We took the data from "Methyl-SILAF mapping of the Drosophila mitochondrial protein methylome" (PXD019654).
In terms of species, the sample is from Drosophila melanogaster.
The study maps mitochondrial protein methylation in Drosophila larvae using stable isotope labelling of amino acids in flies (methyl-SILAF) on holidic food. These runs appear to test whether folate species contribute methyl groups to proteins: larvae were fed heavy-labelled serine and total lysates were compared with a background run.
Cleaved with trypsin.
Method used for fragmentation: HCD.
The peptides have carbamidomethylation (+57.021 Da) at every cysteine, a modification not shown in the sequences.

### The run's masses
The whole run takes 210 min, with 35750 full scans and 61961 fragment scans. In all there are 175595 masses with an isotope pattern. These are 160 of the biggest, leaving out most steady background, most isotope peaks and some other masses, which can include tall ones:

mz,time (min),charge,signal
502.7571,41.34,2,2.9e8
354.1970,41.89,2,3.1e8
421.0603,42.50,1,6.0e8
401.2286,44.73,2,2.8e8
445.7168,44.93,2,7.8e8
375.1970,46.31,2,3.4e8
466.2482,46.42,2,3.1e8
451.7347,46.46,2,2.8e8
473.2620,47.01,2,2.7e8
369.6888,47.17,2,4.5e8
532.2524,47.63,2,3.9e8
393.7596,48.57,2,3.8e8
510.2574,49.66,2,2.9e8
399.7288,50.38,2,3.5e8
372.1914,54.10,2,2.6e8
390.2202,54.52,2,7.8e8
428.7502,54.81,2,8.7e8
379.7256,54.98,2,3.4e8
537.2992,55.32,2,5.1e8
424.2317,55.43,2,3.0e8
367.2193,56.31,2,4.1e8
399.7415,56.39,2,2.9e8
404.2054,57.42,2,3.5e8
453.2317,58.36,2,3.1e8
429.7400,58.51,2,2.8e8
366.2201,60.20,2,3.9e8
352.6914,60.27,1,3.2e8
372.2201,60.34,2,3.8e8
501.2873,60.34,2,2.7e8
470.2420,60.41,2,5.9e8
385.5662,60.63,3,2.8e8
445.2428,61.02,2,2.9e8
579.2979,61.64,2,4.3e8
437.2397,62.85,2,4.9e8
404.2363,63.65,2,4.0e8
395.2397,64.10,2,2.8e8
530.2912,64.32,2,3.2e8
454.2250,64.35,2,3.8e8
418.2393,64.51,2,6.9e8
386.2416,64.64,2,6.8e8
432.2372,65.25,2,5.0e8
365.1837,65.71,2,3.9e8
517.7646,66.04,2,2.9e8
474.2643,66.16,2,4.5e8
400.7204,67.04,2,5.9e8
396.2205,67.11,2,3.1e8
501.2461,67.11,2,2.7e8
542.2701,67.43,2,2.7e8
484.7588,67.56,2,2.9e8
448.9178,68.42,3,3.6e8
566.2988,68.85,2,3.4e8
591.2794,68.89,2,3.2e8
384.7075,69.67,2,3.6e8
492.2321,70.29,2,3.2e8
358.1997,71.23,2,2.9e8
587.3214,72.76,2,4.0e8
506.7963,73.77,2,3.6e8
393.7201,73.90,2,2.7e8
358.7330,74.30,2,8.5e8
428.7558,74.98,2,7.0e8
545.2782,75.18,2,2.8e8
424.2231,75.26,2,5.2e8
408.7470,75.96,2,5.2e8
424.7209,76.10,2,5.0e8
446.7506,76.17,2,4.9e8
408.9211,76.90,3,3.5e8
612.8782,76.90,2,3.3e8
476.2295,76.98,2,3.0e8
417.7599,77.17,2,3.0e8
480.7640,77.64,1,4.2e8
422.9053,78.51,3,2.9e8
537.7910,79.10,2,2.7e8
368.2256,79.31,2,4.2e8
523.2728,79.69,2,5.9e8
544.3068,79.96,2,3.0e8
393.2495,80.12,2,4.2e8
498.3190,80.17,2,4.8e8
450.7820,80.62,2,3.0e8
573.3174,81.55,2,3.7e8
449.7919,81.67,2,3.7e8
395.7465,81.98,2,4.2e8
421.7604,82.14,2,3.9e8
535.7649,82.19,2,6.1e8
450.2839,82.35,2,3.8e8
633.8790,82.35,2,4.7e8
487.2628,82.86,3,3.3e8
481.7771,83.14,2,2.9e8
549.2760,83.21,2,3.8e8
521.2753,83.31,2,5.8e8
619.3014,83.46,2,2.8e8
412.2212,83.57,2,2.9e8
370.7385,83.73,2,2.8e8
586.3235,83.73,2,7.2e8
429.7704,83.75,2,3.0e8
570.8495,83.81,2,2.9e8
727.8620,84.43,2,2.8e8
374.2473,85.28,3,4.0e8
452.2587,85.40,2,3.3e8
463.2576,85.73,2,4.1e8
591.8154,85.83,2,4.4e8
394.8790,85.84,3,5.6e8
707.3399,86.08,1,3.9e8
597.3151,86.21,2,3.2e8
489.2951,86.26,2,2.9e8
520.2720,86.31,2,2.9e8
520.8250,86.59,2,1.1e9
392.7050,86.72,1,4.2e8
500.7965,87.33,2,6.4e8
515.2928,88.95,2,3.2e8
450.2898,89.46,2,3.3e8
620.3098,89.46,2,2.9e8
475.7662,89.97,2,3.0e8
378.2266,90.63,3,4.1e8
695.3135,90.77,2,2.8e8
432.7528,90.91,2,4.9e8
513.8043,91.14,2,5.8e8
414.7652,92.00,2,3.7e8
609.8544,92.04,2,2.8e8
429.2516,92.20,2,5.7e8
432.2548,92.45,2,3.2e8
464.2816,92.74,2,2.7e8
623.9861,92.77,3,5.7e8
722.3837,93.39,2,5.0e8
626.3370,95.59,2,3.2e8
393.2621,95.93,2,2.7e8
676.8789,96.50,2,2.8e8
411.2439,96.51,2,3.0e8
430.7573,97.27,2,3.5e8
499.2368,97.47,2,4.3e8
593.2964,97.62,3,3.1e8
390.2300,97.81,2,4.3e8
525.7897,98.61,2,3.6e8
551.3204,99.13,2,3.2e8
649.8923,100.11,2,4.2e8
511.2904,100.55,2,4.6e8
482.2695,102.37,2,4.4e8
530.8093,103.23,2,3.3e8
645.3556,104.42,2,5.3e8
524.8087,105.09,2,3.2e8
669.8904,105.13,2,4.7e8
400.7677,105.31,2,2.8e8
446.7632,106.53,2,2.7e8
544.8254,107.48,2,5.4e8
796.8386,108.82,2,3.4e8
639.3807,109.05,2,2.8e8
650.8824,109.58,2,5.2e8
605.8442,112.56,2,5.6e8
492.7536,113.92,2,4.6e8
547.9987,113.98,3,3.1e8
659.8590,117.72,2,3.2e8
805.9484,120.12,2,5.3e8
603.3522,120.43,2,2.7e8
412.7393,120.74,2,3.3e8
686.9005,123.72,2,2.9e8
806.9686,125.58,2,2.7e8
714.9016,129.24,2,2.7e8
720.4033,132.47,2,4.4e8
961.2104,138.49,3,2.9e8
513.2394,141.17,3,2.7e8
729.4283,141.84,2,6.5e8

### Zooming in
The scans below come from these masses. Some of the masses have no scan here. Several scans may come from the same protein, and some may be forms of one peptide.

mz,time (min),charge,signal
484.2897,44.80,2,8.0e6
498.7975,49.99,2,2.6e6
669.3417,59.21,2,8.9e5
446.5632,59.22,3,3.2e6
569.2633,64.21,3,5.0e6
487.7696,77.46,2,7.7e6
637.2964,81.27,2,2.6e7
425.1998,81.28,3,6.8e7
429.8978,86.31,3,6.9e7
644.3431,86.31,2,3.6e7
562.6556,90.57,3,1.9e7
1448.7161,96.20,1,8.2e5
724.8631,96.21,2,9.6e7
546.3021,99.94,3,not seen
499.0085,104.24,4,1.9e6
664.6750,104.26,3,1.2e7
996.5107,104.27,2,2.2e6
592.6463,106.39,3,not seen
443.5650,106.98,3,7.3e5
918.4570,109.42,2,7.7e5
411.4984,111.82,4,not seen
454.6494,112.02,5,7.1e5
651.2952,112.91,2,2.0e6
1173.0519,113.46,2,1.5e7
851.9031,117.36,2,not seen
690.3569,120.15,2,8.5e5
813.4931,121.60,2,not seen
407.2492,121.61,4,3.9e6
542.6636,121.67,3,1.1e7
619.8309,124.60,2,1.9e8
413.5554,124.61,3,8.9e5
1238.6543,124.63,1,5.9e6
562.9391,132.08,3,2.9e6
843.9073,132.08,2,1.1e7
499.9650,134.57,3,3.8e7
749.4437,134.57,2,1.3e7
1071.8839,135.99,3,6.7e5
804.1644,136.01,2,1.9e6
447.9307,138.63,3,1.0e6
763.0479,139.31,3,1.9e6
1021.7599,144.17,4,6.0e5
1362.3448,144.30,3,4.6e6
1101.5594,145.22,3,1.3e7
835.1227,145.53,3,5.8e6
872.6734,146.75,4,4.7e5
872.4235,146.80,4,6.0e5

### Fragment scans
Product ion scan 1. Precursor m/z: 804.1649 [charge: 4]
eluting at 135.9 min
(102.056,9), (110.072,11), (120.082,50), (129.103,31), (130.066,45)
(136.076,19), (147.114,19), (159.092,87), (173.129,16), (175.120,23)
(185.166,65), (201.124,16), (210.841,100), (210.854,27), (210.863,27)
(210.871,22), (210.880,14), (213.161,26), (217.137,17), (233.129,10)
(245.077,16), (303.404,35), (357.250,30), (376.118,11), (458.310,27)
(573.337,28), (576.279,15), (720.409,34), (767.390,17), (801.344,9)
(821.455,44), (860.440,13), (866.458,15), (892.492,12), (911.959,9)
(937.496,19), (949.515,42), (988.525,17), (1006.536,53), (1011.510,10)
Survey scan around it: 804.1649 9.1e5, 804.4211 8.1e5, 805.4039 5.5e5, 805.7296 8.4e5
Matched peaks: Imm-E = 102.06, Imm-H = 110.07, Imm-F = 120.08, Imm-Y = 136.08, Imm-W = 159.09, a2 = 173.13, y1 = 175.12, b2 = 201.12, y4 = 458.31, y5 = 573.34, y6 = 720.41, y7 = 821.46, y8 = 892.49, y9 = 949.52, y10-H2O = 988.53, y10 = 1006.54
Sequence: ISPYVTHKFNNLYSLENWGGATFDVALR isolated at M+1
ID confidence: 60%
Other contenders: ISPYVTHKFNN(deam)LYSLENWGGATFDVALR 10%; ISPYVTHKFN(deam)NLYSLENWGGATFDVALR 10%; ISPYVTHKFNNLYSLEN(deam)WGGATFDVALR 5%
The 1 Da shift has two readings: isotope or deamidation.
Source protein: Pyruvate carboxylase (Pcb, Q0E9E2)

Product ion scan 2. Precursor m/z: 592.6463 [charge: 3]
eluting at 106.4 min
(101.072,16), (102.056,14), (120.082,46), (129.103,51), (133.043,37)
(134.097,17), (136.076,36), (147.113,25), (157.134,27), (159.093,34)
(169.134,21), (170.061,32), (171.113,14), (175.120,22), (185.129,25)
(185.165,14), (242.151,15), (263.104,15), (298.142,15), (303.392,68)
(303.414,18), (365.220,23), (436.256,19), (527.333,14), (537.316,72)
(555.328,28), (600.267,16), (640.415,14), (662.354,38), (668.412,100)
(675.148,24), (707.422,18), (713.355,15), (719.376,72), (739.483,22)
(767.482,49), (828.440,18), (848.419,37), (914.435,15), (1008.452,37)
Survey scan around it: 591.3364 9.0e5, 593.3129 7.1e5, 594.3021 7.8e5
Matched peaks: Imm-E = 102.06, Imm-F = 120.08, y1-H2O = 129.10, Imm-C(cam) = 133.04, y1 = 147.11, b2 = 171.11, internal PEA = 298.14, y3 = 365.22, y4 = 436.26, a5 = 527.33, b5-H2O = 537.32, b5 = 555.33, a6 = 640.42, y6 = 662.35, b6 = 668.41, y7 = 719.38, a7 = 739.48, b7 = 767.48, y8 = 848.42, y9 = 1008.45
Sequence: GLREVLVCEGPEAFAK isolated at M+1
ID confidence: 99%
Source protein: Pyruvate carboxylase (Pcb, Q0E9E2)

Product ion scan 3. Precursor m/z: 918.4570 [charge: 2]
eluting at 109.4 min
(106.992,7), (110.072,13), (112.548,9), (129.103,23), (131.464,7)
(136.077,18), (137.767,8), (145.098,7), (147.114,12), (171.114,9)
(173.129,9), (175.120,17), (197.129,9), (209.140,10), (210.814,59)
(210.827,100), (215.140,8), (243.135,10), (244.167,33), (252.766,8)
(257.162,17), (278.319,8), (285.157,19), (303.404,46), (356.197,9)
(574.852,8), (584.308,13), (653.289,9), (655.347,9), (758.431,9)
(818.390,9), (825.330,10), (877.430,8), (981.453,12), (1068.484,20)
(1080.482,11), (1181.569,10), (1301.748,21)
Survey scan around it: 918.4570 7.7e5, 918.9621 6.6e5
Matched peaks: y1-H2O = 129.10, Imm-Y = 136.08, y1 = 147.11, y2 = 244.17, a4 = 257.16, b4 = 285.16, b7 = 584.31, b8 = 655.35, y8 = 818.39, y9 = 981.45, y10 = 1068.48, y11 = 1181.57
Sequence: AGGVVEAAISYTGDVSDPK
ID confidence: 90%
Source protein: Pyruvate carboxylase (Pcb, Q0E9E2)

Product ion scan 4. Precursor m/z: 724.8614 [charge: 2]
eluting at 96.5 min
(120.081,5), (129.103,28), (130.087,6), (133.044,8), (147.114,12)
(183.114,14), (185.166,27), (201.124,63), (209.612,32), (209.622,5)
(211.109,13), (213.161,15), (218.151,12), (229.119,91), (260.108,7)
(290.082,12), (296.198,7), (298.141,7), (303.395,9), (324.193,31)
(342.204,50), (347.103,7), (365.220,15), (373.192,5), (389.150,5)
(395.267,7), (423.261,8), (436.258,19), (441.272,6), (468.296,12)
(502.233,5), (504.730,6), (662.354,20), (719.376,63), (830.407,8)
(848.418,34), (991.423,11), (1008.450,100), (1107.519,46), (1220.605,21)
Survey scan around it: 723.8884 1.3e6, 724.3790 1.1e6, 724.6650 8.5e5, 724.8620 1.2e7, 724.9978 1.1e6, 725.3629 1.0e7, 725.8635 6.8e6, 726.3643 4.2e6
Matched peaks: Imm-F = 120.08, y1-H2O = 129.10, y1-NH3 = 130.09, Imm-C(cam) = 133.04, y1 = 147.11, internal VL-CO = 185.17, a2 = 201.12, b2-H2O = 211.11, internal VL = 213.16, y2 = 218.15, b2 = 229.12, internal VC = 260.11, internal CE = 290.08, internal PEA = 298.14, b3-H2O = 324.19, b3 = 342.20, internal CEG = 347.10, y3 = 365.22, internal LVC = 373.19, internal VCE = 389.15, b4-H2O = 423.26, y4 = 436.26, b4 = 441.27, internal LVCE = 502.23, y9++ = 504.73, y6 = 662.35, y7 = 719.38, y8-H2O = 830.41, y8 = 848.42, y9-NH3 = 991.42, y9 = 1008.45, y10 = 1107.52, y11 = 1220.61
Sequence: EVLVCEGPEAFAK
ID confidence: 99%
Source protein: Pyruvate carboxylase (Pcb, Q0E9E2)

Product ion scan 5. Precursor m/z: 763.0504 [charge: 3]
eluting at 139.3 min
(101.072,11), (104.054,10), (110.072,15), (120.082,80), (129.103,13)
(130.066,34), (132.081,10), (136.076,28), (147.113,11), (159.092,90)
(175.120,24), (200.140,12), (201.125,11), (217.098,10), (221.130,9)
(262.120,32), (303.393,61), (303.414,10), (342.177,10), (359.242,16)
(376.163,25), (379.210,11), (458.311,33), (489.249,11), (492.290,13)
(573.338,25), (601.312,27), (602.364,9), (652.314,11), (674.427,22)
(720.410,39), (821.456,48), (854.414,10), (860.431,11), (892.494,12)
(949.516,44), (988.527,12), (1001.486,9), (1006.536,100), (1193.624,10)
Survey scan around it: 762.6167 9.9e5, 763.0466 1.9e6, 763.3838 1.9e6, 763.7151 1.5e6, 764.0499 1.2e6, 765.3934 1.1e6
Matched peaks: Imm-F = 120.08, Imm-Y = 136.08, Imm-W = 159.09, y1 = 175.12, internal SL = 201.13, b2 = 262.12, internal NNL = 342.18, y3 = 359.24, b3 = 376.16, y4 = 458.31, b4 = 489.25, y5 = 573.34, b5 = 652.31, y6 = 720.41, y7 = 821.46, y8 = 892.49, y9 = 949.52, y10-H2O = 988.53, y10 = 1006.54
Sequence: FNNLYSLENWGGATFDVALR
ID confidence: 99%
Source protein: Pyruvate carboxylase (Pcb, Q0E9E2)

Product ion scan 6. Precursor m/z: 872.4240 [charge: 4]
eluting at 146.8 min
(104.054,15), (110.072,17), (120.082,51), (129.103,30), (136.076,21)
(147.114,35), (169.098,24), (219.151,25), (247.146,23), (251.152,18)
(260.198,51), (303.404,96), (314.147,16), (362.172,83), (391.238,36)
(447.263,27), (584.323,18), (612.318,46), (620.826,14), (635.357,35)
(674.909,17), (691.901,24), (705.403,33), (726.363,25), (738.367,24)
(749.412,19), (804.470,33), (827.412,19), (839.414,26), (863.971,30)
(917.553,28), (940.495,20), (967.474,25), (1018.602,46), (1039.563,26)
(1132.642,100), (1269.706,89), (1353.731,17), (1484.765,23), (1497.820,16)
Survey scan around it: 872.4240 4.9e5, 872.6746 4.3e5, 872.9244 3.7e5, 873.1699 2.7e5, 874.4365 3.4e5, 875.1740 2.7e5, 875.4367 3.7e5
Matched peaks: Imm-M = 104.05, Imm-F = 120.08, Imm-Y = 136.08, b4 = 314.15, y6 = 738.37, y7 = 839.41, y8 = 967.47
Sequence: GANAVGYTSYPDNVVYKFCELAVQTGMDIFR isolated at M+1
ID confidence: 55%
Other contenders: something unlisted 45%
Source protein: Pyruvate carboxylase (Pcb, Q0E9E2), if the peptide is right

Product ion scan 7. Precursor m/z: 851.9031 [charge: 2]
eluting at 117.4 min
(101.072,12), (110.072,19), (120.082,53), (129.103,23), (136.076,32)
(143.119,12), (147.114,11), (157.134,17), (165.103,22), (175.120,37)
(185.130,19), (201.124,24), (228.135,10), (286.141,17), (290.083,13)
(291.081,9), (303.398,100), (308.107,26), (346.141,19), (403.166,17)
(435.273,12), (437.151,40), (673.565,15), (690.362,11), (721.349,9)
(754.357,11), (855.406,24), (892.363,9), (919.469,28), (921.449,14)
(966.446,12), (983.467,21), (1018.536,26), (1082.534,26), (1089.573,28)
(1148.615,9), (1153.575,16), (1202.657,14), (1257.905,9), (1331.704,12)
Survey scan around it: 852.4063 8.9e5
Matched peaks: Imm-Q = 101.07, Imm-F = 120.08, y1 = 175.12, b2 = 308.11, internal CEL = 403.17, y3 = 435.27, b3 = 437.15, y6-CH4SO = 690.36, y6 = 754.36, y7 = 855.41, y8-CH4SO = 919.47, y8-NH3 = 966.45, y8 = 983.47, y9-CH4SO = 1018.54, y9 = 1082.53, y10-CH4SO = 1089.57, y10 = 1153.58, y11-CH4SO = 1202.66, y12-CH4SO = 1331.70
Sequence: FCELAVQTGM(ox)DIFR
ID confidence: 99%
Source protein: Pyruvate carboxylase (Pcb, Q0E9E2)

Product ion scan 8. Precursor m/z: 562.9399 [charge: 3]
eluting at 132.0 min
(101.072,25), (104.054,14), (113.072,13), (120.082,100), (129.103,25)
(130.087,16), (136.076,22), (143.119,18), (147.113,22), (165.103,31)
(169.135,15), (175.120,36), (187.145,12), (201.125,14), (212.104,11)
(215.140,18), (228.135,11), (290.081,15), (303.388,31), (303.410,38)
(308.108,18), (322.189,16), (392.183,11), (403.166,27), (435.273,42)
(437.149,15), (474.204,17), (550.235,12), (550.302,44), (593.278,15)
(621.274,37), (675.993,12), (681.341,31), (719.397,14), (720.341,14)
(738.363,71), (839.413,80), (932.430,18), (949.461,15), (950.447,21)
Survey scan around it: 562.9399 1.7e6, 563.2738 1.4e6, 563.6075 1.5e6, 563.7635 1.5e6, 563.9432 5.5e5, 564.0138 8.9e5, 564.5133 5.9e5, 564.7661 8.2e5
Against scan 7, this peptide measures about 15.99 Da lighter. The peaks in common include scan 7's b2, b3, y1 and y3. Moved by the same mass: scan 7's y6 to 738.36, y7 to 839.41.
Matched peaks: Imm-Q = 101.07, Imm-M = 104.05, Imm-F = 120.08, y1 = 175.12, internal VQ = 228.14, internal CE = 290.08, b2 = 308.11, y2 = 322.19, internal CEL = 403.17, y3 = 435.27, b3 = 437.15, internal CELA = 474.20, b4 = 550.24, y4 = 550.30, a5 = 593.28, b5 = 621.27, y5 = 681.34, b6 = 720.34, y6 = 738.36, y7 = 839.41, b8-NH3 = 932.43, y8-NH3 = 950.45
Sequence: FCELAVQTGMDIFR
ID confidence: 99%
Source protein: Pyruvate carboxylase (Pcb, Q0E9E2)

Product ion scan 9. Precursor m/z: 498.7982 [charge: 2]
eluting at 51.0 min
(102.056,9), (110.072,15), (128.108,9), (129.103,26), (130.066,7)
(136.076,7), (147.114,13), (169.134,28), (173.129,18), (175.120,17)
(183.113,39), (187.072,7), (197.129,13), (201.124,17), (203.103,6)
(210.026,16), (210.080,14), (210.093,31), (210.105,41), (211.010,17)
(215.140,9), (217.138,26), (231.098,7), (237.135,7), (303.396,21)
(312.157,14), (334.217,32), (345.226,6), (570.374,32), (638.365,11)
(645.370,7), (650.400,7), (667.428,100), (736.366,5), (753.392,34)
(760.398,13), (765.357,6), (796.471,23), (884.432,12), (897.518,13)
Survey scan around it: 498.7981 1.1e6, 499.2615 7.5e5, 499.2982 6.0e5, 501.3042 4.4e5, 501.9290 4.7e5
Matched peaks: Imm-E = 102.06, a2 = 173.13, y1 = 175.12, b2-H2O = 183.11, b2 = 201.12, internal TE-CO = 203.10, internal TE = 231.10, b3-H2O = 312.16, y6++ = 334.22, y3 = 345.23, y5 = 570.37, y6-NH3 = 650.40, y6 = 667.43, y7 = 796.47, y8 = 897.52
Sequence: VTEPPKGLR
ID confidence: 99%
Source protein: Pyruvate carboxylase (Pcb, Q0E9E2)

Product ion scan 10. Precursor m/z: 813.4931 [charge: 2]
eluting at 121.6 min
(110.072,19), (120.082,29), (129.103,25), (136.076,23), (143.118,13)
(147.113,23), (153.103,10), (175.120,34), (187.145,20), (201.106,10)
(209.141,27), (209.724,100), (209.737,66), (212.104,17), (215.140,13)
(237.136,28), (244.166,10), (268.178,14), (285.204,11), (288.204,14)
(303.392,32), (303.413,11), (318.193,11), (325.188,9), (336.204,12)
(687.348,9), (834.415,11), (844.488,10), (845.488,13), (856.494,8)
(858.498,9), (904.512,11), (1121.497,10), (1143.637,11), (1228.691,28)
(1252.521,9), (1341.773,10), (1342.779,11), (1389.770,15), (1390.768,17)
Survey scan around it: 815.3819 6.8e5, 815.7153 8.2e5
Matched peaks: Imm-F = 120.08, y1 = 175.12, b2-NH3 = 268.18, b2 = 285.20, y2 = 288.20, y7 = 904.51, y10 = 1228.69, y11 = 1341.77, y11 iso1 = 1342.78
Sequence: KRIPNIPFQMLLR
ID confidence: 90%
Source protein: Pyruvate carboxylase (Pcb, Q0E9E2)
Further peaks fit a co-eluting peptide: HVVFGEVVEGLDVVK (2+), giving y1 = 147.11, b2 = 237.14, b3 = 336.20, y8 = 858.50, y11 = 1143.64, y13 = 1389.77

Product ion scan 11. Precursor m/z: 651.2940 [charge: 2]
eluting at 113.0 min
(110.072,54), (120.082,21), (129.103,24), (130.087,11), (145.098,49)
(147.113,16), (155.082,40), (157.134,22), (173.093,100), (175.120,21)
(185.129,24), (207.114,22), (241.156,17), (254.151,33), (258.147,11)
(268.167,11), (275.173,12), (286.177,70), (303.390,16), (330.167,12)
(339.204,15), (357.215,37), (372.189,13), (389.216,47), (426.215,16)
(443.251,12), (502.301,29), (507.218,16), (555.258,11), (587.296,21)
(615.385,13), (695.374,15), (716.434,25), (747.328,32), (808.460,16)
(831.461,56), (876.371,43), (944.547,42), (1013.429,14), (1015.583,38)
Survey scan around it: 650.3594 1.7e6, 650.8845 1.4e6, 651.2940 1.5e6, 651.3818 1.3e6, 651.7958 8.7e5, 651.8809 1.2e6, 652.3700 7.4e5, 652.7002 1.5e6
Matched peaks: Imm-H = 110.07, Imm-F = 120.08, y1 = 175.12, b3 = 426.22, y7++ = 507.22, b4 = 555.26, y4 = 587.30, y5 = 747.33, y6 = 876.37, y7 = 1013.43
Sequence: (fo)-FLHECPWER
ID confidence: 55%
Other contenders: something unlisted 45%
Source protein: Pyruvate carboxylase (Pcb, Q0E9E2), if the peptide is right

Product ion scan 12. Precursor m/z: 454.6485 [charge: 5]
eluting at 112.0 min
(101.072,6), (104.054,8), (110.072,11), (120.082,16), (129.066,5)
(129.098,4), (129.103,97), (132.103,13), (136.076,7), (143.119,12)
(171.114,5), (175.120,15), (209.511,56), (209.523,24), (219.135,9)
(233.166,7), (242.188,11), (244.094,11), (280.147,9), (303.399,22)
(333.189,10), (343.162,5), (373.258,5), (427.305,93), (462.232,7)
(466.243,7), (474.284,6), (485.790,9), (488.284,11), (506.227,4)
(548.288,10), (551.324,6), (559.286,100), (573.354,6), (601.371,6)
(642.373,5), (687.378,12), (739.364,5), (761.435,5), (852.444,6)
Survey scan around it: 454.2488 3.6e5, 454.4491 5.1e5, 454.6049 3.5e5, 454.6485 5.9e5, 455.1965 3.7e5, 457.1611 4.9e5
Matched peaks: a2 = 101.07, Imm-M = 104.05, Imm-H = 110.07, b2 = 129.07, y1 = 175.12, y5++ = 280.15, y3 = 333.19, y4 = 462.23, b5 = 466.24, y9++ = 485.79, b10++ = 548.29, y5 = 559.29, y6 = 687.38, b7 = 739.36, b8 = 852.44
Sequence: AGTHVLCIKDMAGLLKPESAR isolated at M+2
ID confidence: 99%
Source protein: Pyruvate carboxylase (Pcb, Q0E9E2)

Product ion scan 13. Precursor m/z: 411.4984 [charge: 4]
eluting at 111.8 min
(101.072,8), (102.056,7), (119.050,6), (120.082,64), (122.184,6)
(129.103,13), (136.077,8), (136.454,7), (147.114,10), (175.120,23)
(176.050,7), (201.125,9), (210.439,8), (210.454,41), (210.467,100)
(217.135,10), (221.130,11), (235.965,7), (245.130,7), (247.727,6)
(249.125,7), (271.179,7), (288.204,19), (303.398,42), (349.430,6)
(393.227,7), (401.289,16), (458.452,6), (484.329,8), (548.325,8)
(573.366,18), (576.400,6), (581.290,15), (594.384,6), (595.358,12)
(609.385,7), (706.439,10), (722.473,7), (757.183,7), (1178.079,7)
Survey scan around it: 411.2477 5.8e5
Matched peaks: Imm-Q = 101.07, Imm-F = 120.08, y1 = 175.12, y2-NH3 = 271.18, y2 = 288.20, y3 = 401.29, y4-CH4SO = 484.33, y4 = 548.33, b5 = 609.39, b6 = 722.47
Sequence: KRIPNIPFQM(ox)LLR isolated at M+1
ID confidence: 99%
Source protein: Pyruvate carboxylase (Pcb, Q0E9E2)

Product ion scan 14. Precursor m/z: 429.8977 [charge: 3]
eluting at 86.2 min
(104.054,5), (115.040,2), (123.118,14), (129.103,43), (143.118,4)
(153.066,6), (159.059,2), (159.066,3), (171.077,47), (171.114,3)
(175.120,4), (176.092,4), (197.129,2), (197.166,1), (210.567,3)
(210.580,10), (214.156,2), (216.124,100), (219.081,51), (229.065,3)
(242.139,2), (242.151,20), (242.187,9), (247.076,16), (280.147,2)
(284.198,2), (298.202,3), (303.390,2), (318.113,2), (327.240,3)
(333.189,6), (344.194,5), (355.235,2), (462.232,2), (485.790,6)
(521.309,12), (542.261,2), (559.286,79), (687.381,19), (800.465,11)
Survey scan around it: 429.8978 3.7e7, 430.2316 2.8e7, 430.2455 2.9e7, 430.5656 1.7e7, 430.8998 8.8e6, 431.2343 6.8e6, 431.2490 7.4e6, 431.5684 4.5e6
Matched peaks: Imm-M = 104.05, internal GL-CO = 143.12, internal GL = 171.11, y1 = 175.12, a2 = 219.08, b2-H2O = 229.07, internal AGL = 242.15, internal LK = 242.19, b2 = 247.08, y5++ = 280.15, internal GLL = 284.20, b3 = 318.11, y3 = 333.19, y6++ = 344.19, internal AGLL = 355.24, y4 = 462.23, y9++ = 485.79, y10++ = 521.31, y5-NH3 = 542.26, y5 = 559.29, y6 = 687.38, y7 = 800.47
Sequence: DMAGLLKPESAR
ID confidence: 99%
Source protein: Pyruvate carboxylase (Pcb, Q0E9E2)

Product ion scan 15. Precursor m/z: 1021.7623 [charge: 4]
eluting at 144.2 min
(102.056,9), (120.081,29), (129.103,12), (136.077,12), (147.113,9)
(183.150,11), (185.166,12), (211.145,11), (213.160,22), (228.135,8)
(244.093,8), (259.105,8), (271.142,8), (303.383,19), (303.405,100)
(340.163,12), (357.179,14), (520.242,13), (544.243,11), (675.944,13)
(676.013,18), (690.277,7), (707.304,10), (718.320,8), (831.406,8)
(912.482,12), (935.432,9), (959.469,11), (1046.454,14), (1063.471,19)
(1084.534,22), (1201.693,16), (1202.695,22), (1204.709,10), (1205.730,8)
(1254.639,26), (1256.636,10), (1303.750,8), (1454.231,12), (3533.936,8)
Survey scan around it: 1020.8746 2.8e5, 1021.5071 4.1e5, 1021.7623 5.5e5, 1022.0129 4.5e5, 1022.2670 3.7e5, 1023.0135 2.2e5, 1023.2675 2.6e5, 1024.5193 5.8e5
Matched peaks: Imm-E = 102.06, Imm-F = 120.08, y1-H2O = 129.10, Imm-Y = 136.08, y1 = 147.11, internal GLG = 228.14, b3 = 259.11, internal PGGQ = 340.16, internal LNE = 357.18, internal YLNE = 520.24, b6 = 544.24, b7-NH3 = 690.28, b7 = 707.30, y7 = 912.48, b10-NH3 = 1046.45, b10 = 1063.47, y9 = 1084.53, y11 = 1254.64
Sequence: SGNADVYLNEIPGGQYTNLQFQAFSLGLGDFFEDVKK isolated at M+2
ID confidence: 40%
Other contenders: SGNADVYLNEIPGGQYTN(deam)LQFQAFSLGLGDFFEDVKK isolated at M+1 10%; something unlisted 50%
The 1 Da shift has two readings: isotope or deamidation.
Source protein: Pyruvate carboxylase (Pcb, Q0E9E2), if the peptide is right

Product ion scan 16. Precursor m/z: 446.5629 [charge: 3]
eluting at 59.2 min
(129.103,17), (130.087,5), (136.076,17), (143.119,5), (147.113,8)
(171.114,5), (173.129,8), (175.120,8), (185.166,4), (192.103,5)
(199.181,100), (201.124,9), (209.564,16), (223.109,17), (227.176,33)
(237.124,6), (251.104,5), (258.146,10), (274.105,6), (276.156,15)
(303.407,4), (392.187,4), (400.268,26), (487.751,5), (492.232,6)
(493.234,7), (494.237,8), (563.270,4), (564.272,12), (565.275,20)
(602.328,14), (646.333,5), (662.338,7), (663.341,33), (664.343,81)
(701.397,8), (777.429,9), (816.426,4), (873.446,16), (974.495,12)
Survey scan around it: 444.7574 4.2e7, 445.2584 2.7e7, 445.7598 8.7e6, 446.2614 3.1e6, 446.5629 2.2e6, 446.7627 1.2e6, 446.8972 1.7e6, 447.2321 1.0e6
Matched peaks: Imm-Y = 136.08, a2 = 173.13, y1 = 175.12, b2 = 201.12, internal TGD = 274.11, y3 = 400.27, y9++ = 487.75, y5 = 602.33, y6 = 701.40, y7 = 816.43, y8 = 873.45, y9 = 974.50
Sequence: ISYTGDVSDPKR
ID confidence: 99%
Source protein: Pyruvate carboxylase (Pcb, Q0E9E2)

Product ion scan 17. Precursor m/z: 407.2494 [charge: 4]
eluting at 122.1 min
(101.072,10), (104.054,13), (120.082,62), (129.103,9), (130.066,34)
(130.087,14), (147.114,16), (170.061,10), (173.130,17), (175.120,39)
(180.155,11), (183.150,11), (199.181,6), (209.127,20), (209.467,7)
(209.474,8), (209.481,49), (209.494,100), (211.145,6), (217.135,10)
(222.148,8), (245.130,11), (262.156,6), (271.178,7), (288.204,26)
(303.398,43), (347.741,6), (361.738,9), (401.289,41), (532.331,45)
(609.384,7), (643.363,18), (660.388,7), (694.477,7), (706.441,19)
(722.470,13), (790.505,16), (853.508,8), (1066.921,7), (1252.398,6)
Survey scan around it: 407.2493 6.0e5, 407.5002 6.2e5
Matched peaks: Imm-Q = 101.07, Imm-M = 104.05, Imm-F = 120.08, y1 = 175.12, y2-NH3 = 271.18, y2 = 288.20, b6++ = 361.74, y3 = 401.29, y4 = 532.33, b5 = 609.38, y5-NH3 = 643.36, y5 = 660.39, a6 = 694.48, b6 = 722.47
Sequence: KRIPNIPFQMLLR
ID confidence: 99%
Source protein: Pyruvate carboxylase (Pcb, Q0E9E2)

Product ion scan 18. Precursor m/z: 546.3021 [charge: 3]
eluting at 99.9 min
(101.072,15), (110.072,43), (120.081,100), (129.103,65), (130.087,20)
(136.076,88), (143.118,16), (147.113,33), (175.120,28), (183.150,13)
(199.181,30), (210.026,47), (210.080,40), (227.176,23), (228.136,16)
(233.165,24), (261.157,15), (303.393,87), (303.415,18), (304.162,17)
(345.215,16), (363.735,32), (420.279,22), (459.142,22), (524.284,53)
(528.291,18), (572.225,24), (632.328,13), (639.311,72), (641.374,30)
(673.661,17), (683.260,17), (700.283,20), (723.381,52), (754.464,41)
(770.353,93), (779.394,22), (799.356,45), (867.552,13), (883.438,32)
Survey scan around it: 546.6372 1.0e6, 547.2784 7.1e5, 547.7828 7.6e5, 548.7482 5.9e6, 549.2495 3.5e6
Matched peaks: Imm-F = 120.08, y1 = 175.12, y4 = 524.28, b4 = 528.29, y5 = 639.31, b5 = 641.37, b12-NH3++ = 723.38, b6 = 754.46, y6 = 770.35, b7 = 867.55, y7 = 883.44
Sequence: NRKELLLMDTTFR
ID confidence: 99%
Source protein: Pyruvate carboxylase (Pcb, Q0E9E2)

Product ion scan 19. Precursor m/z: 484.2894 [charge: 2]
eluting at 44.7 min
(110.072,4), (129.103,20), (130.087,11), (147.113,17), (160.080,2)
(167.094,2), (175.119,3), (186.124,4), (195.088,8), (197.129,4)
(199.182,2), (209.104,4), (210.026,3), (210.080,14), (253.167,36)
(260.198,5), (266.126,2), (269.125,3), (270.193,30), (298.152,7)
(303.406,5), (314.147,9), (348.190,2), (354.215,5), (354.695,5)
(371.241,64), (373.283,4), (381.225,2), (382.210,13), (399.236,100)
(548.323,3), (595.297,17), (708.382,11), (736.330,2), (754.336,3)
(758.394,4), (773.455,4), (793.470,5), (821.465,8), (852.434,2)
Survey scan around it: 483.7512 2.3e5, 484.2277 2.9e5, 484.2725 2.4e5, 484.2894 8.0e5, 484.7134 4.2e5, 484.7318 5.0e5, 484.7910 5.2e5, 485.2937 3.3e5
Matched peaks: Imm-H = 110.07, y1-H2O = 129.10, y1-NH3 = 130.09, y1 = 147.11, y2 = 260.20, b5++ = 298.15, y6-NH3++ = 348.19, b6++ = 354.70, y3 = 373.28, b5 = 595.30, b6 = 708.38, a7 = 793.47, b7 = 821.47
Sequence: VRSHDLLK
ID confidence: 90%
Source protein: Pyruvate carboxylase (Pcb, Q0E9E2)

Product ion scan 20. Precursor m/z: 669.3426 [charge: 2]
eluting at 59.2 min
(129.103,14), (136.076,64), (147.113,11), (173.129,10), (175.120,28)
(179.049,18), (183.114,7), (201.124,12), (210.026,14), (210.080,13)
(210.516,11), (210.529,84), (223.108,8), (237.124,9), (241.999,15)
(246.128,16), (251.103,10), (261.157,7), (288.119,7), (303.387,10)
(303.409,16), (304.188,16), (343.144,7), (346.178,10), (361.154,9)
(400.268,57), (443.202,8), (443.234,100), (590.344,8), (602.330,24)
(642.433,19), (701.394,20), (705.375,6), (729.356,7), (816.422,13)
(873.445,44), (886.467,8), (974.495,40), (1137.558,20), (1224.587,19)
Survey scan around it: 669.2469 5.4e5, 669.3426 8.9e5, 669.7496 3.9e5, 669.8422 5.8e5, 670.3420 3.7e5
Same neutral mass as scan 16, in a different charge state and at about the same time. The peaks in common include scan 16's b2, y1, y3, y5, y6, y7, y8 and y9.
Matched peaks: Imm-Y = 136.08, a2 = 173.13, y1 = 175.12, b2-H2O = 183.11, b2 = 201.12, internal SY-CO = 223.11, internal SY = 251.10, b3-H2O = 346.18, y3 = 400.27, y5 = 602.33, y6 = 701.39, y7 = 816.42, y8 = 873.45, y9 = 974.50, y10 = 1137.56, y11 = 1224.59
Sequence: ISYTGDVSDPKR
ID confidence: 99%
Source protein: Pyruvate carboxylase (Pcb, Q0E9E2)

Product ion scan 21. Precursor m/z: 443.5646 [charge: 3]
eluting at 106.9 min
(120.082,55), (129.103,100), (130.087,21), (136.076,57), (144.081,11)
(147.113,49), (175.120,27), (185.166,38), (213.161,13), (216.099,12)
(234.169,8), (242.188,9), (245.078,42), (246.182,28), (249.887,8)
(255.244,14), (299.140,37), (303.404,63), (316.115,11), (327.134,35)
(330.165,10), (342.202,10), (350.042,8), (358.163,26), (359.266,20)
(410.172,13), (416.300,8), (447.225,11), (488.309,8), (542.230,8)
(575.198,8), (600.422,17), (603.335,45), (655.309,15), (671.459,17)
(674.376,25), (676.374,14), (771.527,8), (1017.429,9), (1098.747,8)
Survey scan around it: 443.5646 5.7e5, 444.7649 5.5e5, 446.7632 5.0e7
Matched peaks: y1-H2O = 129.10, y1-NH3 = 130.09, Imm-Y = 136.08, y1 = 147.11, y2 = 246.18, a2 = 299.14, internal ADE = 316.12, b2 = 327.13, internal ELV = 342.20, internal DEL = 358.16, y3 = 359.27, b3-H2O = 410.17, y4 = 488.31, b4 = 542.23, y5 = 603.34, b5 = 655.31, y6 = 674.38
Sequence: YYTNLADELVK
ID confidence: 99%
Source protein: Pyruvate carboxylase (Pcb, Q0E9E2)

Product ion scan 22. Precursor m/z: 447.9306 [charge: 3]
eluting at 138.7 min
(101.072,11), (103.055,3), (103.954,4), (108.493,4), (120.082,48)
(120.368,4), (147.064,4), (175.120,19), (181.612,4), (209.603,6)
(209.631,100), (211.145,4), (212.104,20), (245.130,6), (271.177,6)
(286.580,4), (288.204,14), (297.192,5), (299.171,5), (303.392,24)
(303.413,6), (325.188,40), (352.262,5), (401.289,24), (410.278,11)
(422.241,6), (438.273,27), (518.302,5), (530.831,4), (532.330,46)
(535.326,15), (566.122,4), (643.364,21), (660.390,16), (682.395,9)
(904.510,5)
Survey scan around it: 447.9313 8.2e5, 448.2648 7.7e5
Relative to scan 17, the neutral mass is about 284.20 Da lighter. The peaks in common include scan 17's y1, y2, y3, y4 and y5. Shifted by that mass: that scan's b5 to 325.19 (b3 here), b6 to 438.27 (b4 here).
Matched peaks: Imm-Q = 101.07, Imm-F = 120.08, y1 = 175.12, b2 = 211.15, internal PN = 212.10, internal PF = 245.13, y2-NH3 = 271.18, y2 = 288.20, a3 = 297.19, b3 = 325.19, y3 = 401.29, a4 = 410.28, internal PNIP = 422.24, b4 = 438.27, b5-NH3 = 518.30, y4 = 532.33, b5 = 535.33, y5-NH3 = 643.36, y5 = 660.39, b6 = 682.40, y7 = 904.51
Sequence: IPNIPFQMLLR
ID confidence: 98%
Source protein: Pyruvate carboxylase (Pcb, Q0E9E2)

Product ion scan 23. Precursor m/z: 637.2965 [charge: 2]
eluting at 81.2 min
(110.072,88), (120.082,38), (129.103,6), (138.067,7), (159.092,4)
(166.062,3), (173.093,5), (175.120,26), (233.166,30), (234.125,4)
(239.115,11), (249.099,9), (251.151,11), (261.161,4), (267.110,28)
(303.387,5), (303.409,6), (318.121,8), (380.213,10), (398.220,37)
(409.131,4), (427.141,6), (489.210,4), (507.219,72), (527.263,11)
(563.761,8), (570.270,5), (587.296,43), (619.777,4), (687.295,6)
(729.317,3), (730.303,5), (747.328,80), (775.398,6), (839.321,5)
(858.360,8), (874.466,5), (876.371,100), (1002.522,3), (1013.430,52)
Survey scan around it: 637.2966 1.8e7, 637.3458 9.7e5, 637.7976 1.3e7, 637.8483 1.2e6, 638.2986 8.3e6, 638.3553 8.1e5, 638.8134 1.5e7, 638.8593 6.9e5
Matched peaks: Imm-H = 110.07, Imm-F = 120.08, Imm-W = 159.09, y1 = 175.12, a2 = 233.17, internal HE-CO = 239.12, internal HE-H2O = 249.10, internal LH = 251.15, b2 = 261.16, internal HE = 267.11, b3-H2O = 380.21, b3 = 398.22, internal HEC-H2O = 409.13, internal HEC = 427.14, y7++ = 507.22, b4 = 527.26, y8++ = 563.76, y4-NH3 = 570.27, y4 = 587.30, b5 = 687.30, y5-H2O = 729.32, y5-NH3 = 730.30, y5 = 747.33, y6-H2O = 858.36, y6 = 876.37, y7 = 1013.43
Sequence: FLHECPWER
ID confidence: 99%
Source protein: Pyruvate carboxylase (Pcb, Q0E9E2)

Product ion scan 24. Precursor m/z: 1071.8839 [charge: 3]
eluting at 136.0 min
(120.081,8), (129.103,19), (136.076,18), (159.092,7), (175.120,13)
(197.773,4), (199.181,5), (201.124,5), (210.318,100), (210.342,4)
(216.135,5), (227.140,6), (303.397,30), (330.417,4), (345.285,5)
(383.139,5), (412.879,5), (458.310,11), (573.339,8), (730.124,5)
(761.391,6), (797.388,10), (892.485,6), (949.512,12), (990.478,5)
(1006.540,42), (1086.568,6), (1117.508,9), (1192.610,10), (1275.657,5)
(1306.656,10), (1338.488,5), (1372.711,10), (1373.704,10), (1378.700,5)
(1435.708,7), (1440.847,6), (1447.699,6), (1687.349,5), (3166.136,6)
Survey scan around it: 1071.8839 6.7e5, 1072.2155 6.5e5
Matched peaks: Imm-F = 120.08, Imm-Y = 136.08, Imm-W = 159.09, y1 = 175.12, b2 = 201.12, y4 = 458.31, y5 = 573.34, y8 = 892.49, y9 = 949.51, y10 = 1006.54, y11 = 1192.61, y12 = 1306.66, y13 = 1435.71
Sequence: ISPYVTHKFNNLYSLENWGGATFDVALR isolated at M+1
ID confidence: 85%
Other contenders: something unlisted 15%
Source protein: Pyruvate carboxylase (Pcb, Q0E9E2)

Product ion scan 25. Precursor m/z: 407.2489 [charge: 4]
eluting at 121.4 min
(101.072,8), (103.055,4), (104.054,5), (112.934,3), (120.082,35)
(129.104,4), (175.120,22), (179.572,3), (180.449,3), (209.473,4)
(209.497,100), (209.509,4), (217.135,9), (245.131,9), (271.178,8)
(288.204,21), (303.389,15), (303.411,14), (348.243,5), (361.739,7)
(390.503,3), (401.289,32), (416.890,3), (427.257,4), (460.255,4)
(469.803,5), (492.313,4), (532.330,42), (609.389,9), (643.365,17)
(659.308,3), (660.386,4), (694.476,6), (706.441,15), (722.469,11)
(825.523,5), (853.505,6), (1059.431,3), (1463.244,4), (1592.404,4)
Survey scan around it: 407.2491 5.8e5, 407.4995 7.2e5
The same precursor as scan 17. The peaks in common include that scan's b5, b6, b6++, y1, y2, y3, y4 and y5.
Matched peaks: Imm-Q = 101.07, Imm-M = 104.05, Imm-F = 120.08, y1 = 175.12, internal PF-CO = 217.14, internal PF = 245.13, y2-NH3 = 271.18, y2 = 288.20, b6++ = 361.74, y3 = 401.29, y4 = 532.33, b5 = 609.39, y5-NH3 = 643.37, y5 = 660.39, a6 = 694.48, b6 = 722.47
Sequence: KRIPNIPFQMLLR
ID confidence: 99%
Source protein: Pyruvate carboxylase (Pcb, Q0E9E2)

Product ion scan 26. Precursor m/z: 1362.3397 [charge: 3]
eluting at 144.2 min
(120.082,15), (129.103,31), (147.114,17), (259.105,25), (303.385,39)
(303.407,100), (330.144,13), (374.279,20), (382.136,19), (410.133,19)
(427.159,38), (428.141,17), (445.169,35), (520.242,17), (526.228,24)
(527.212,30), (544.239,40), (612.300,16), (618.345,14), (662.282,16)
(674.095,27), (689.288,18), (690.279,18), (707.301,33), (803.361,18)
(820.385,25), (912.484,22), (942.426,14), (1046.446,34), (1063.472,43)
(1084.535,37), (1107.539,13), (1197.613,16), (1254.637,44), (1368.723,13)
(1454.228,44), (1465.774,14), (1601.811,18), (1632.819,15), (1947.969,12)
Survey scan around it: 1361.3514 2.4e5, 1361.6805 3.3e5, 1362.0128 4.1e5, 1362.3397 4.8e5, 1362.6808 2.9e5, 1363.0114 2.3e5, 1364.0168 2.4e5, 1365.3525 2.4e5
Matched peaks: Imm-F = 120.08, y1-H2O = 129.10, y1 = 147.11, b3 = 259.11, b4 = 330.14, y3 = 374.28, b5-H2O = 427.16, b5-NH3 = 428.14, b5 = 445.17, internal YLNE = 520.24, b6-H2O = 526.23, b6-NH3 = 527.21, b6 = 544.24, y5 = 618.35, b7-H2O = 689.29, b7-NH3 = 690.28, b7 = 707.30, b8-NH3 = 803.36, b8 = 820.39, y7 = 912.48, b10-NH3 = 1046.45, b10 = 1063.47, y9 = 1084.54, y10 = 1197.61, y11 = 1254.64, y26++ = 1454.23, y14 = 1601.81, y17 = 1947.97
Sequence: SGNADVYLNEIPGGQYTN(deam)LQFQAFSLGLGDFFEDVKK isolated at M+2
ID confidence: 55%
Other contenders: SGNADVYLNEIPGGQ(deam)YTNLQFQAFSLGLGDFFEDVKK isolated at M+2 15%; SGNADVYLNEIPGGQYTNLQ(deam)FQAFSLGLGDFFEDVKK isolated at M+2 15%; SGNADVYLNEIPGGQYTNLQFQAFSLGLGDFFEDVKK isolated at M+3 5%; something unlisted 10%
The 1 Da shift has two readings: isotope or deamidation.
Source protein: Pyruvate carboxylase (Pcb, Q0E9E2)

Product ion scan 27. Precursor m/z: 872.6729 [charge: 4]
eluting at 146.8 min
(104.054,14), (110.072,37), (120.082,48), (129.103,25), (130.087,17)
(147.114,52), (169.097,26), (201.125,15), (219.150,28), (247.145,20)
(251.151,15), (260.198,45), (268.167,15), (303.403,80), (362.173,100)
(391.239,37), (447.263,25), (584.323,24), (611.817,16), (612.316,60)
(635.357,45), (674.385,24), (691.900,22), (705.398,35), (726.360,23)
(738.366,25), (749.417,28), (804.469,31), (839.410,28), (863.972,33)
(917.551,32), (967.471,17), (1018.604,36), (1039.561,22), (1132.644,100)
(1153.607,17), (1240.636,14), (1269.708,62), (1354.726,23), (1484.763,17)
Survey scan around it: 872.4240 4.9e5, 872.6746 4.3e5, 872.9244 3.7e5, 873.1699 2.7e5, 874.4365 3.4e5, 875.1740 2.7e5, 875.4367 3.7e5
Matched peaks: Imm-M = 104.05, Imm-F = 120.08, y6 = 738.37, y7 = 839.41, y8 = 967.47
Sequence: GANAVGYTSYPDNVVYKFCELAVQTGMDIFR isolated at M+2
ID confidence: 45%
Other contenders: GAN(deam)AVGYTSYPDNVVYKFCELAVQTGMDIFR isolated at M+1 5%; GANAVGYTSYPDN(deam)VVYKFCELAVQTGMDIFR isolated at M+1 5%; something unlisted 45%
The 1 Da shift has two readings: isotope or deamidation.
Source protein: Pyruvate carboxylase (Pcb, Q0E9E2), if the peptide is right

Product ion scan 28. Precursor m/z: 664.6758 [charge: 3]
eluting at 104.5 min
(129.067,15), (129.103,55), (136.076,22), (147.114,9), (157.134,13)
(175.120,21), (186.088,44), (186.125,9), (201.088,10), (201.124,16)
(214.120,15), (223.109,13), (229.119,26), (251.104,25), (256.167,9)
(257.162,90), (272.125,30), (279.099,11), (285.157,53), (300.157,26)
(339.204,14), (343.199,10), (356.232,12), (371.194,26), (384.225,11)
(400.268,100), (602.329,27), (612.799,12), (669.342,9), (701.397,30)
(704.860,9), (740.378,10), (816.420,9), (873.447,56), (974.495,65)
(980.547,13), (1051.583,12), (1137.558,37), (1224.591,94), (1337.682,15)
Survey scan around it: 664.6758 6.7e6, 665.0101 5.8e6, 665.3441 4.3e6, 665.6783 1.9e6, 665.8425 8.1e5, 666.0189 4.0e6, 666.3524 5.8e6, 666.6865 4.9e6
Compared with scan 3, this peptide measures about 156.11 Da heavier. Recurring here: scan 3's b4. Shifted by that mass: that scan's y2 to 400.27 (y3 here), y8 to 974.50 (y9 here), y9 to 1137.56 (y10 here), y10 to 1224.59 (y11 here), y11 to 1337.68 (y12 here).
Matched peaks: b2 = 129.07, Imm-Y = 136.08, y1 = 175.12, b3 = 186.09, internal EA = 201.09, internal IS = 201.12, internal GGV = 214.12, internal SY-CO = 223.11, internal VE = 229.12, internal SY = 251.10, internal GVV = 256.17, a4 = 257.16, internal EAA = 272.13, b4 = 285.16, internal VEA = 300.16, internal AAIS = 343.20, a5 = 356.23, internal VEAA = 371.19, b5 = 384.23, y3 = 400.27, y5 = 602.33, y11++ = 612.80, y12++ = 669.34, y6 = 701.40, y13++ = 704.86, y14++ = 740.38, y7 = 816.42, y8 = 873.45, y9 = 974.50, y10 = 1137.56, y11 = 1224.59, y12 = 1337.68
Sequence: AGGVVEAAISYTGDVSDPKR
ID confidence: 99%
Source protein: Pyruvate carboxylase (Pcb, Q0E9E2)

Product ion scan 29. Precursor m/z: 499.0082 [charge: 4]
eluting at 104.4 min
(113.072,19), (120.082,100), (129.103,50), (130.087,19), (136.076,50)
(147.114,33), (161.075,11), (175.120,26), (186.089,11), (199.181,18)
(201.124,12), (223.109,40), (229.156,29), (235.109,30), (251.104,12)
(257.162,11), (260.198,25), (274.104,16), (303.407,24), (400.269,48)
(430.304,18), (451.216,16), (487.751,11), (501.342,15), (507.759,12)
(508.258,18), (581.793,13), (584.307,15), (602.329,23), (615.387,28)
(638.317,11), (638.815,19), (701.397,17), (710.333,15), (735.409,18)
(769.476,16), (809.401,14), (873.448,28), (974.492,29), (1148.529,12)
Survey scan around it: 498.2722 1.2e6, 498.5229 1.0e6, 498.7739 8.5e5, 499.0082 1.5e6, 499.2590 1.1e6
Matched peaks: Imm-Y = 136.08, y1 = 175.12, b3 = 186.09, internal TGD = 274.10, y3 = 400.27, y9++ = 487.75, b7 = 584.31, y5 = 602.33, y6 = 701.40, y8 = 873.45, y9 = 974.49
Sequence: AGGVVEAAISYTGDVSDPKR isolated at M+1
ID confidence: 90%
Source protein: Pyruvate carboxylase (Pcb, Q0E9E2)

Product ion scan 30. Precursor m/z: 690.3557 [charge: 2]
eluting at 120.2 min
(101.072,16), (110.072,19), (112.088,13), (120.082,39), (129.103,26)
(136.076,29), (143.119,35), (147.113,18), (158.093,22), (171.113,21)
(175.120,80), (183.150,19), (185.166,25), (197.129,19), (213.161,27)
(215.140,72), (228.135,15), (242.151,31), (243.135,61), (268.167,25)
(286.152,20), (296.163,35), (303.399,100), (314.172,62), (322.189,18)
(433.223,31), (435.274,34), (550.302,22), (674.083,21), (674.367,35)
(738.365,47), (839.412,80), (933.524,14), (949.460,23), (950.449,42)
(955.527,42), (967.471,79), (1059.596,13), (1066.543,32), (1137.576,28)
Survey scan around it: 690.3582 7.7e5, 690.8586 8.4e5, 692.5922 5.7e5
Against scan 8, this peptide measures about 307.10 Da lighter. Shared peaks include that scan's y1, y2, y3, y4, y6 and y7. Moved by the same mass: that scan's b4 to 243.14 (b2 here), b5 to 314.17 (b3 here).
Matched peaks: Imm-Q = 101.07, Imm-R-NH3 = 112.09, Imm-F = 120.08, internal AV-CO = 143.12, y1-NH3 = 158.09, internal AV = 171.11, y1 = 175.12, a2 = 215.14, internal VQ = 228.14, b2 = 243.14, b3-H2O = 296.16, b3 = 314.17, y2 = 322.19, y3 = 435.27, y4 = 550.30, y6 = 738.37, y7 = 839.41, y8-H2O = 949.46, y8-NH3 = 950.45, y8 = 967.47, y9 = 1066.54, y10 = 1137.58
Sequence: ELAVQTGMDIFR
ID confidence: 99%
Source protein: Pyruvate carboxylase (Pcb, Q0E9E2)

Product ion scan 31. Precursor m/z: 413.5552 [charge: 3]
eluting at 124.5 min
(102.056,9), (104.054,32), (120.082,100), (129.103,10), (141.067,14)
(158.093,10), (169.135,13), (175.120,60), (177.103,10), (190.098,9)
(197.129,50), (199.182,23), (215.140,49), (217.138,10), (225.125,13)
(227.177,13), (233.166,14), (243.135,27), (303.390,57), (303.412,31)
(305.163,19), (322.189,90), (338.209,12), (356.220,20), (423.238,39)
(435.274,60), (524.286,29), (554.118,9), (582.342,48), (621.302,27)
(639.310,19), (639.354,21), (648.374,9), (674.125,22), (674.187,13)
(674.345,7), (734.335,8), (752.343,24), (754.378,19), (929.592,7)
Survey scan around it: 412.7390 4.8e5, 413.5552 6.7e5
Compared with scan 18, the neutral mass is about 398.24 Da lighter. The peaks in common include that scan's y1, y4 and y5. Shifted by that mass: scan 18's b5 to 243.14 (b2 here), b6 to 356.22 (b3 here).
Matched peaks: a1 = 102.06, Imm-M = 104.05, Imm-F = 120.08, y1-NH3 = 158.09, y1 = 175.12, internal LL-CO = 199.18, a2 = 215.14, b2-H2O = 225.13, internal LL = 227.18, b2 = 243.14, y2-NH3 = 305.16, y2 = 322.19, b3-H2O = 338.21, b3 = 356.22, y3 = 423.24, y4 = 524.29, y5-H2O = 621.30, y5 = 639.31, y6-H2O = 752.34
Sequence: ELLLMDTTFR
ID confidence: 99%
Source protein: Pyruvate carboxylase (Pcb, Q0E9E2)

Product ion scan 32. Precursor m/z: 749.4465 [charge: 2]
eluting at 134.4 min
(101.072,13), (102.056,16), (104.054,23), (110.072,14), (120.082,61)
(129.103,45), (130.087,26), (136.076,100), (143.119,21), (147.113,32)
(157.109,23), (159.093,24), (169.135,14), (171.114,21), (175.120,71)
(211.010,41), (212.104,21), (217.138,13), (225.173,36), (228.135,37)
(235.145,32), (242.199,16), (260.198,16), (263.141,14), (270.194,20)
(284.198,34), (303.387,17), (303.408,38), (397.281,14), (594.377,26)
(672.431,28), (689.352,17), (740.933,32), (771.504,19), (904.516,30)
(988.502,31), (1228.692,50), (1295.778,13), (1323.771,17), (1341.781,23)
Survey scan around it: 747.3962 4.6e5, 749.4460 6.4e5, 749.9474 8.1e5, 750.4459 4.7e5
Compared with scan 10, the neutral mass is about 128.09 Da lighter. The peaks in common include that scan's y1, y7, y10 and y11.
Matched peaks: Imm-Q = 101.07, Imm-M = 104.05, Imm-F = 120.08, y1-H2O = 157.11, y1 = 175.12, a2 = 242.20, b2 = 270.19, b5 = 594.38, parent-NH3++ = 740.93, y7 = 904.52, y10 = 1228.69, a11 = 1295.78, b11 = 1323.77, y11 = 1341.78
Sequence: RIPNIPFQMLLR
ID confidence: 90%
Source protein: Pyruvate carboxylase (Pcb, Q0E9E2)

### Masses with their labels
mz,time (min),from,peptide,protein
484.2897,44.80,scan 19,VRSHDLLK,Pcb
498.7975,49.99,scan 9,VTEPPKGLR,Pcb
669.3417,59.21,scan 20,ISYTGDVSDPKR,Pcb
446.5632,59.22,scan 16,ISYTGDVSDPKR,Pcb
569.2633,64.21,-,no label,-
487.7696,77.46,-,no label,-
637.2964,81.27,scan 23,FLHECPWER,Pcb
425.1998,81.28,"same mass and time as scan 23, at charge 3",FLHECPWER,Pcb
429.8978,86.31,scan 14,DMAGLLKPESAR,Pcb
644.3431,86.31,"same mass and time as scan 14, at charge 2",DMAGLLKPESAR,Pcb
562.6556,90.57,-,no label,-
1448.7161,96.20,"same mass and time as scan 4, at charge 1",EVLVCEGPEAFAK,Pcb
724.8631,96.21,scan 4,EVLVCEGPEAFAK,Pcb
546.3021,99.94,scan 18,NRKELLLMDTTFR,Pcb
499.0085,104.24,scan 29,AGGVVEAAISYTGDVSDPKR isolated at M+1,Pcb
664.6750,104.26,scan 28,AGGVVEAAISYTGDVSDPKR,Pcb
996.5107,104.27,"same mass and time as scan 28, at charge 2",AGGVVEAAISYTGDVSDPKR,Pcb
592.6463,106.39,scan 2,GLREVLVCEGPEAFAK isolated at M+1,Pcb
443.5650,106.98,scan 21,YYTNLADELVK,Pcb
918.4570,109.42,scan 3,AGGVVEAAISYTGDVSDPK,Pcb
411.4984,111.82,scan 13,KRIPNIPFQM(ox)LLR isolated at M+1,Pcb
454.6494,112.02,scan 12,AGTHVLCIKDMAGLLKPESAR isolated at M+2,Pcb
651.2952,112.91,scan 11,(fo)-FLHECPWER (uncertain),"Pcb, if the peptide is right"
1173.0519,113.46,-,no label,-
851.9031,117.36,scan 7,FCELAVQTGM(ox)DIFR,Pcb
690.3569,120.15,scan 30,ELAVQTGMDIFR,Pcb
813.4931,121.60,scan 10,KRIPNIPFQMLLR,Pcb
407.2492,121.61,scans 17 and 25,KRIPNIPFQMLLR,Pcb
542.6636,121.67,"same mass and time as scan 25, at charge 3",KRIPNIPFQMLLR,Pcb
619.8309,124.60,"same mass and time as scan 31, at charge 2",ELLLMDTTFR,Pcb
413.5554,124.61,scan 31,ELLLMDTTFR,Pcb
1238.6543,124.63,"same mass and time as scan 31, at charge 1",ELLLMDTTFR,Pcb
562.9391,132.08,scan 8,FCELAVQTGMDIFR,Pcb
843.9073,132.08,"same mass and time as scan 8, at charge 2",FCELAVQTGMDIFR,Pcb
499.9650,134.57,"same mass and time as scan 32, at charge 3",RIPNIPFQMLLR,Pcb
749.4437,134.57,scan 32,RIPNIPFQMLLR,Pcb
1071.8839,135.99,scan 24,ISPYVTHKFNNLYSLENWGGATFDVALR isolated at M+1,Pcb
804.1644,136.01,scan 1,ISPYVTHKFNNLYSLENWGGATFDVALR isolated at M+1 (uncertain),Pcb
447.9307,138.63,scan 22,IPNIPFQMLLR,Pcb
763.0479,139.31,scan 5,FNNLYSLENWGGATFDVALR,Pcb
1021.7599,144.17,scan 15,SGNADVYLNEIPGGQYTNLQFQAFSLGLGDFFEDVKK isolated at M+2 (only a guess),"Pcb, if the peptide is right"
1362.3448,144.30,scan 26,SGNADVYLNEIPGGQYTN(deam)LQFQAFSLGLGDFFEDVKK isolated at M+2 (uncertain),Pcb
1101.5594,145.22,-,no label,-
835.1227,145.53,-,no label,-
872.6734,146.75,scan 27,GANAVGYTSYPDNVVYKFCELAVQTGMDIFR isolated at M+2 (only a guess),"Pcb, if the peptide is right"
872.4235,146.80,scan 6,GANAVGYTSYPDNVVYKFCELAVQTGMDIFR isolated at M+1 (uncertain),"Pcb, if the peptide is right"

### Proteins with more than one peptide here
- Scans 1, 2, 3, 4, 5, 7, 8, 9, 10, 12, 13, 14, 16, 17, 18, 19, 20, 21, 22, 23, 24, 25, 26, 28, 29, 30, 31 and 32: 21 peptides of Pyruvate carboxylase (Pcb, Q0E9E2). These scans cover residues 553-574, 578-590, 601-645, 651-663, 681-694, 715-734, 741-772 and 875-911 of its 1197 residues. Scans 6, 11, 15 and 27 may belong here too.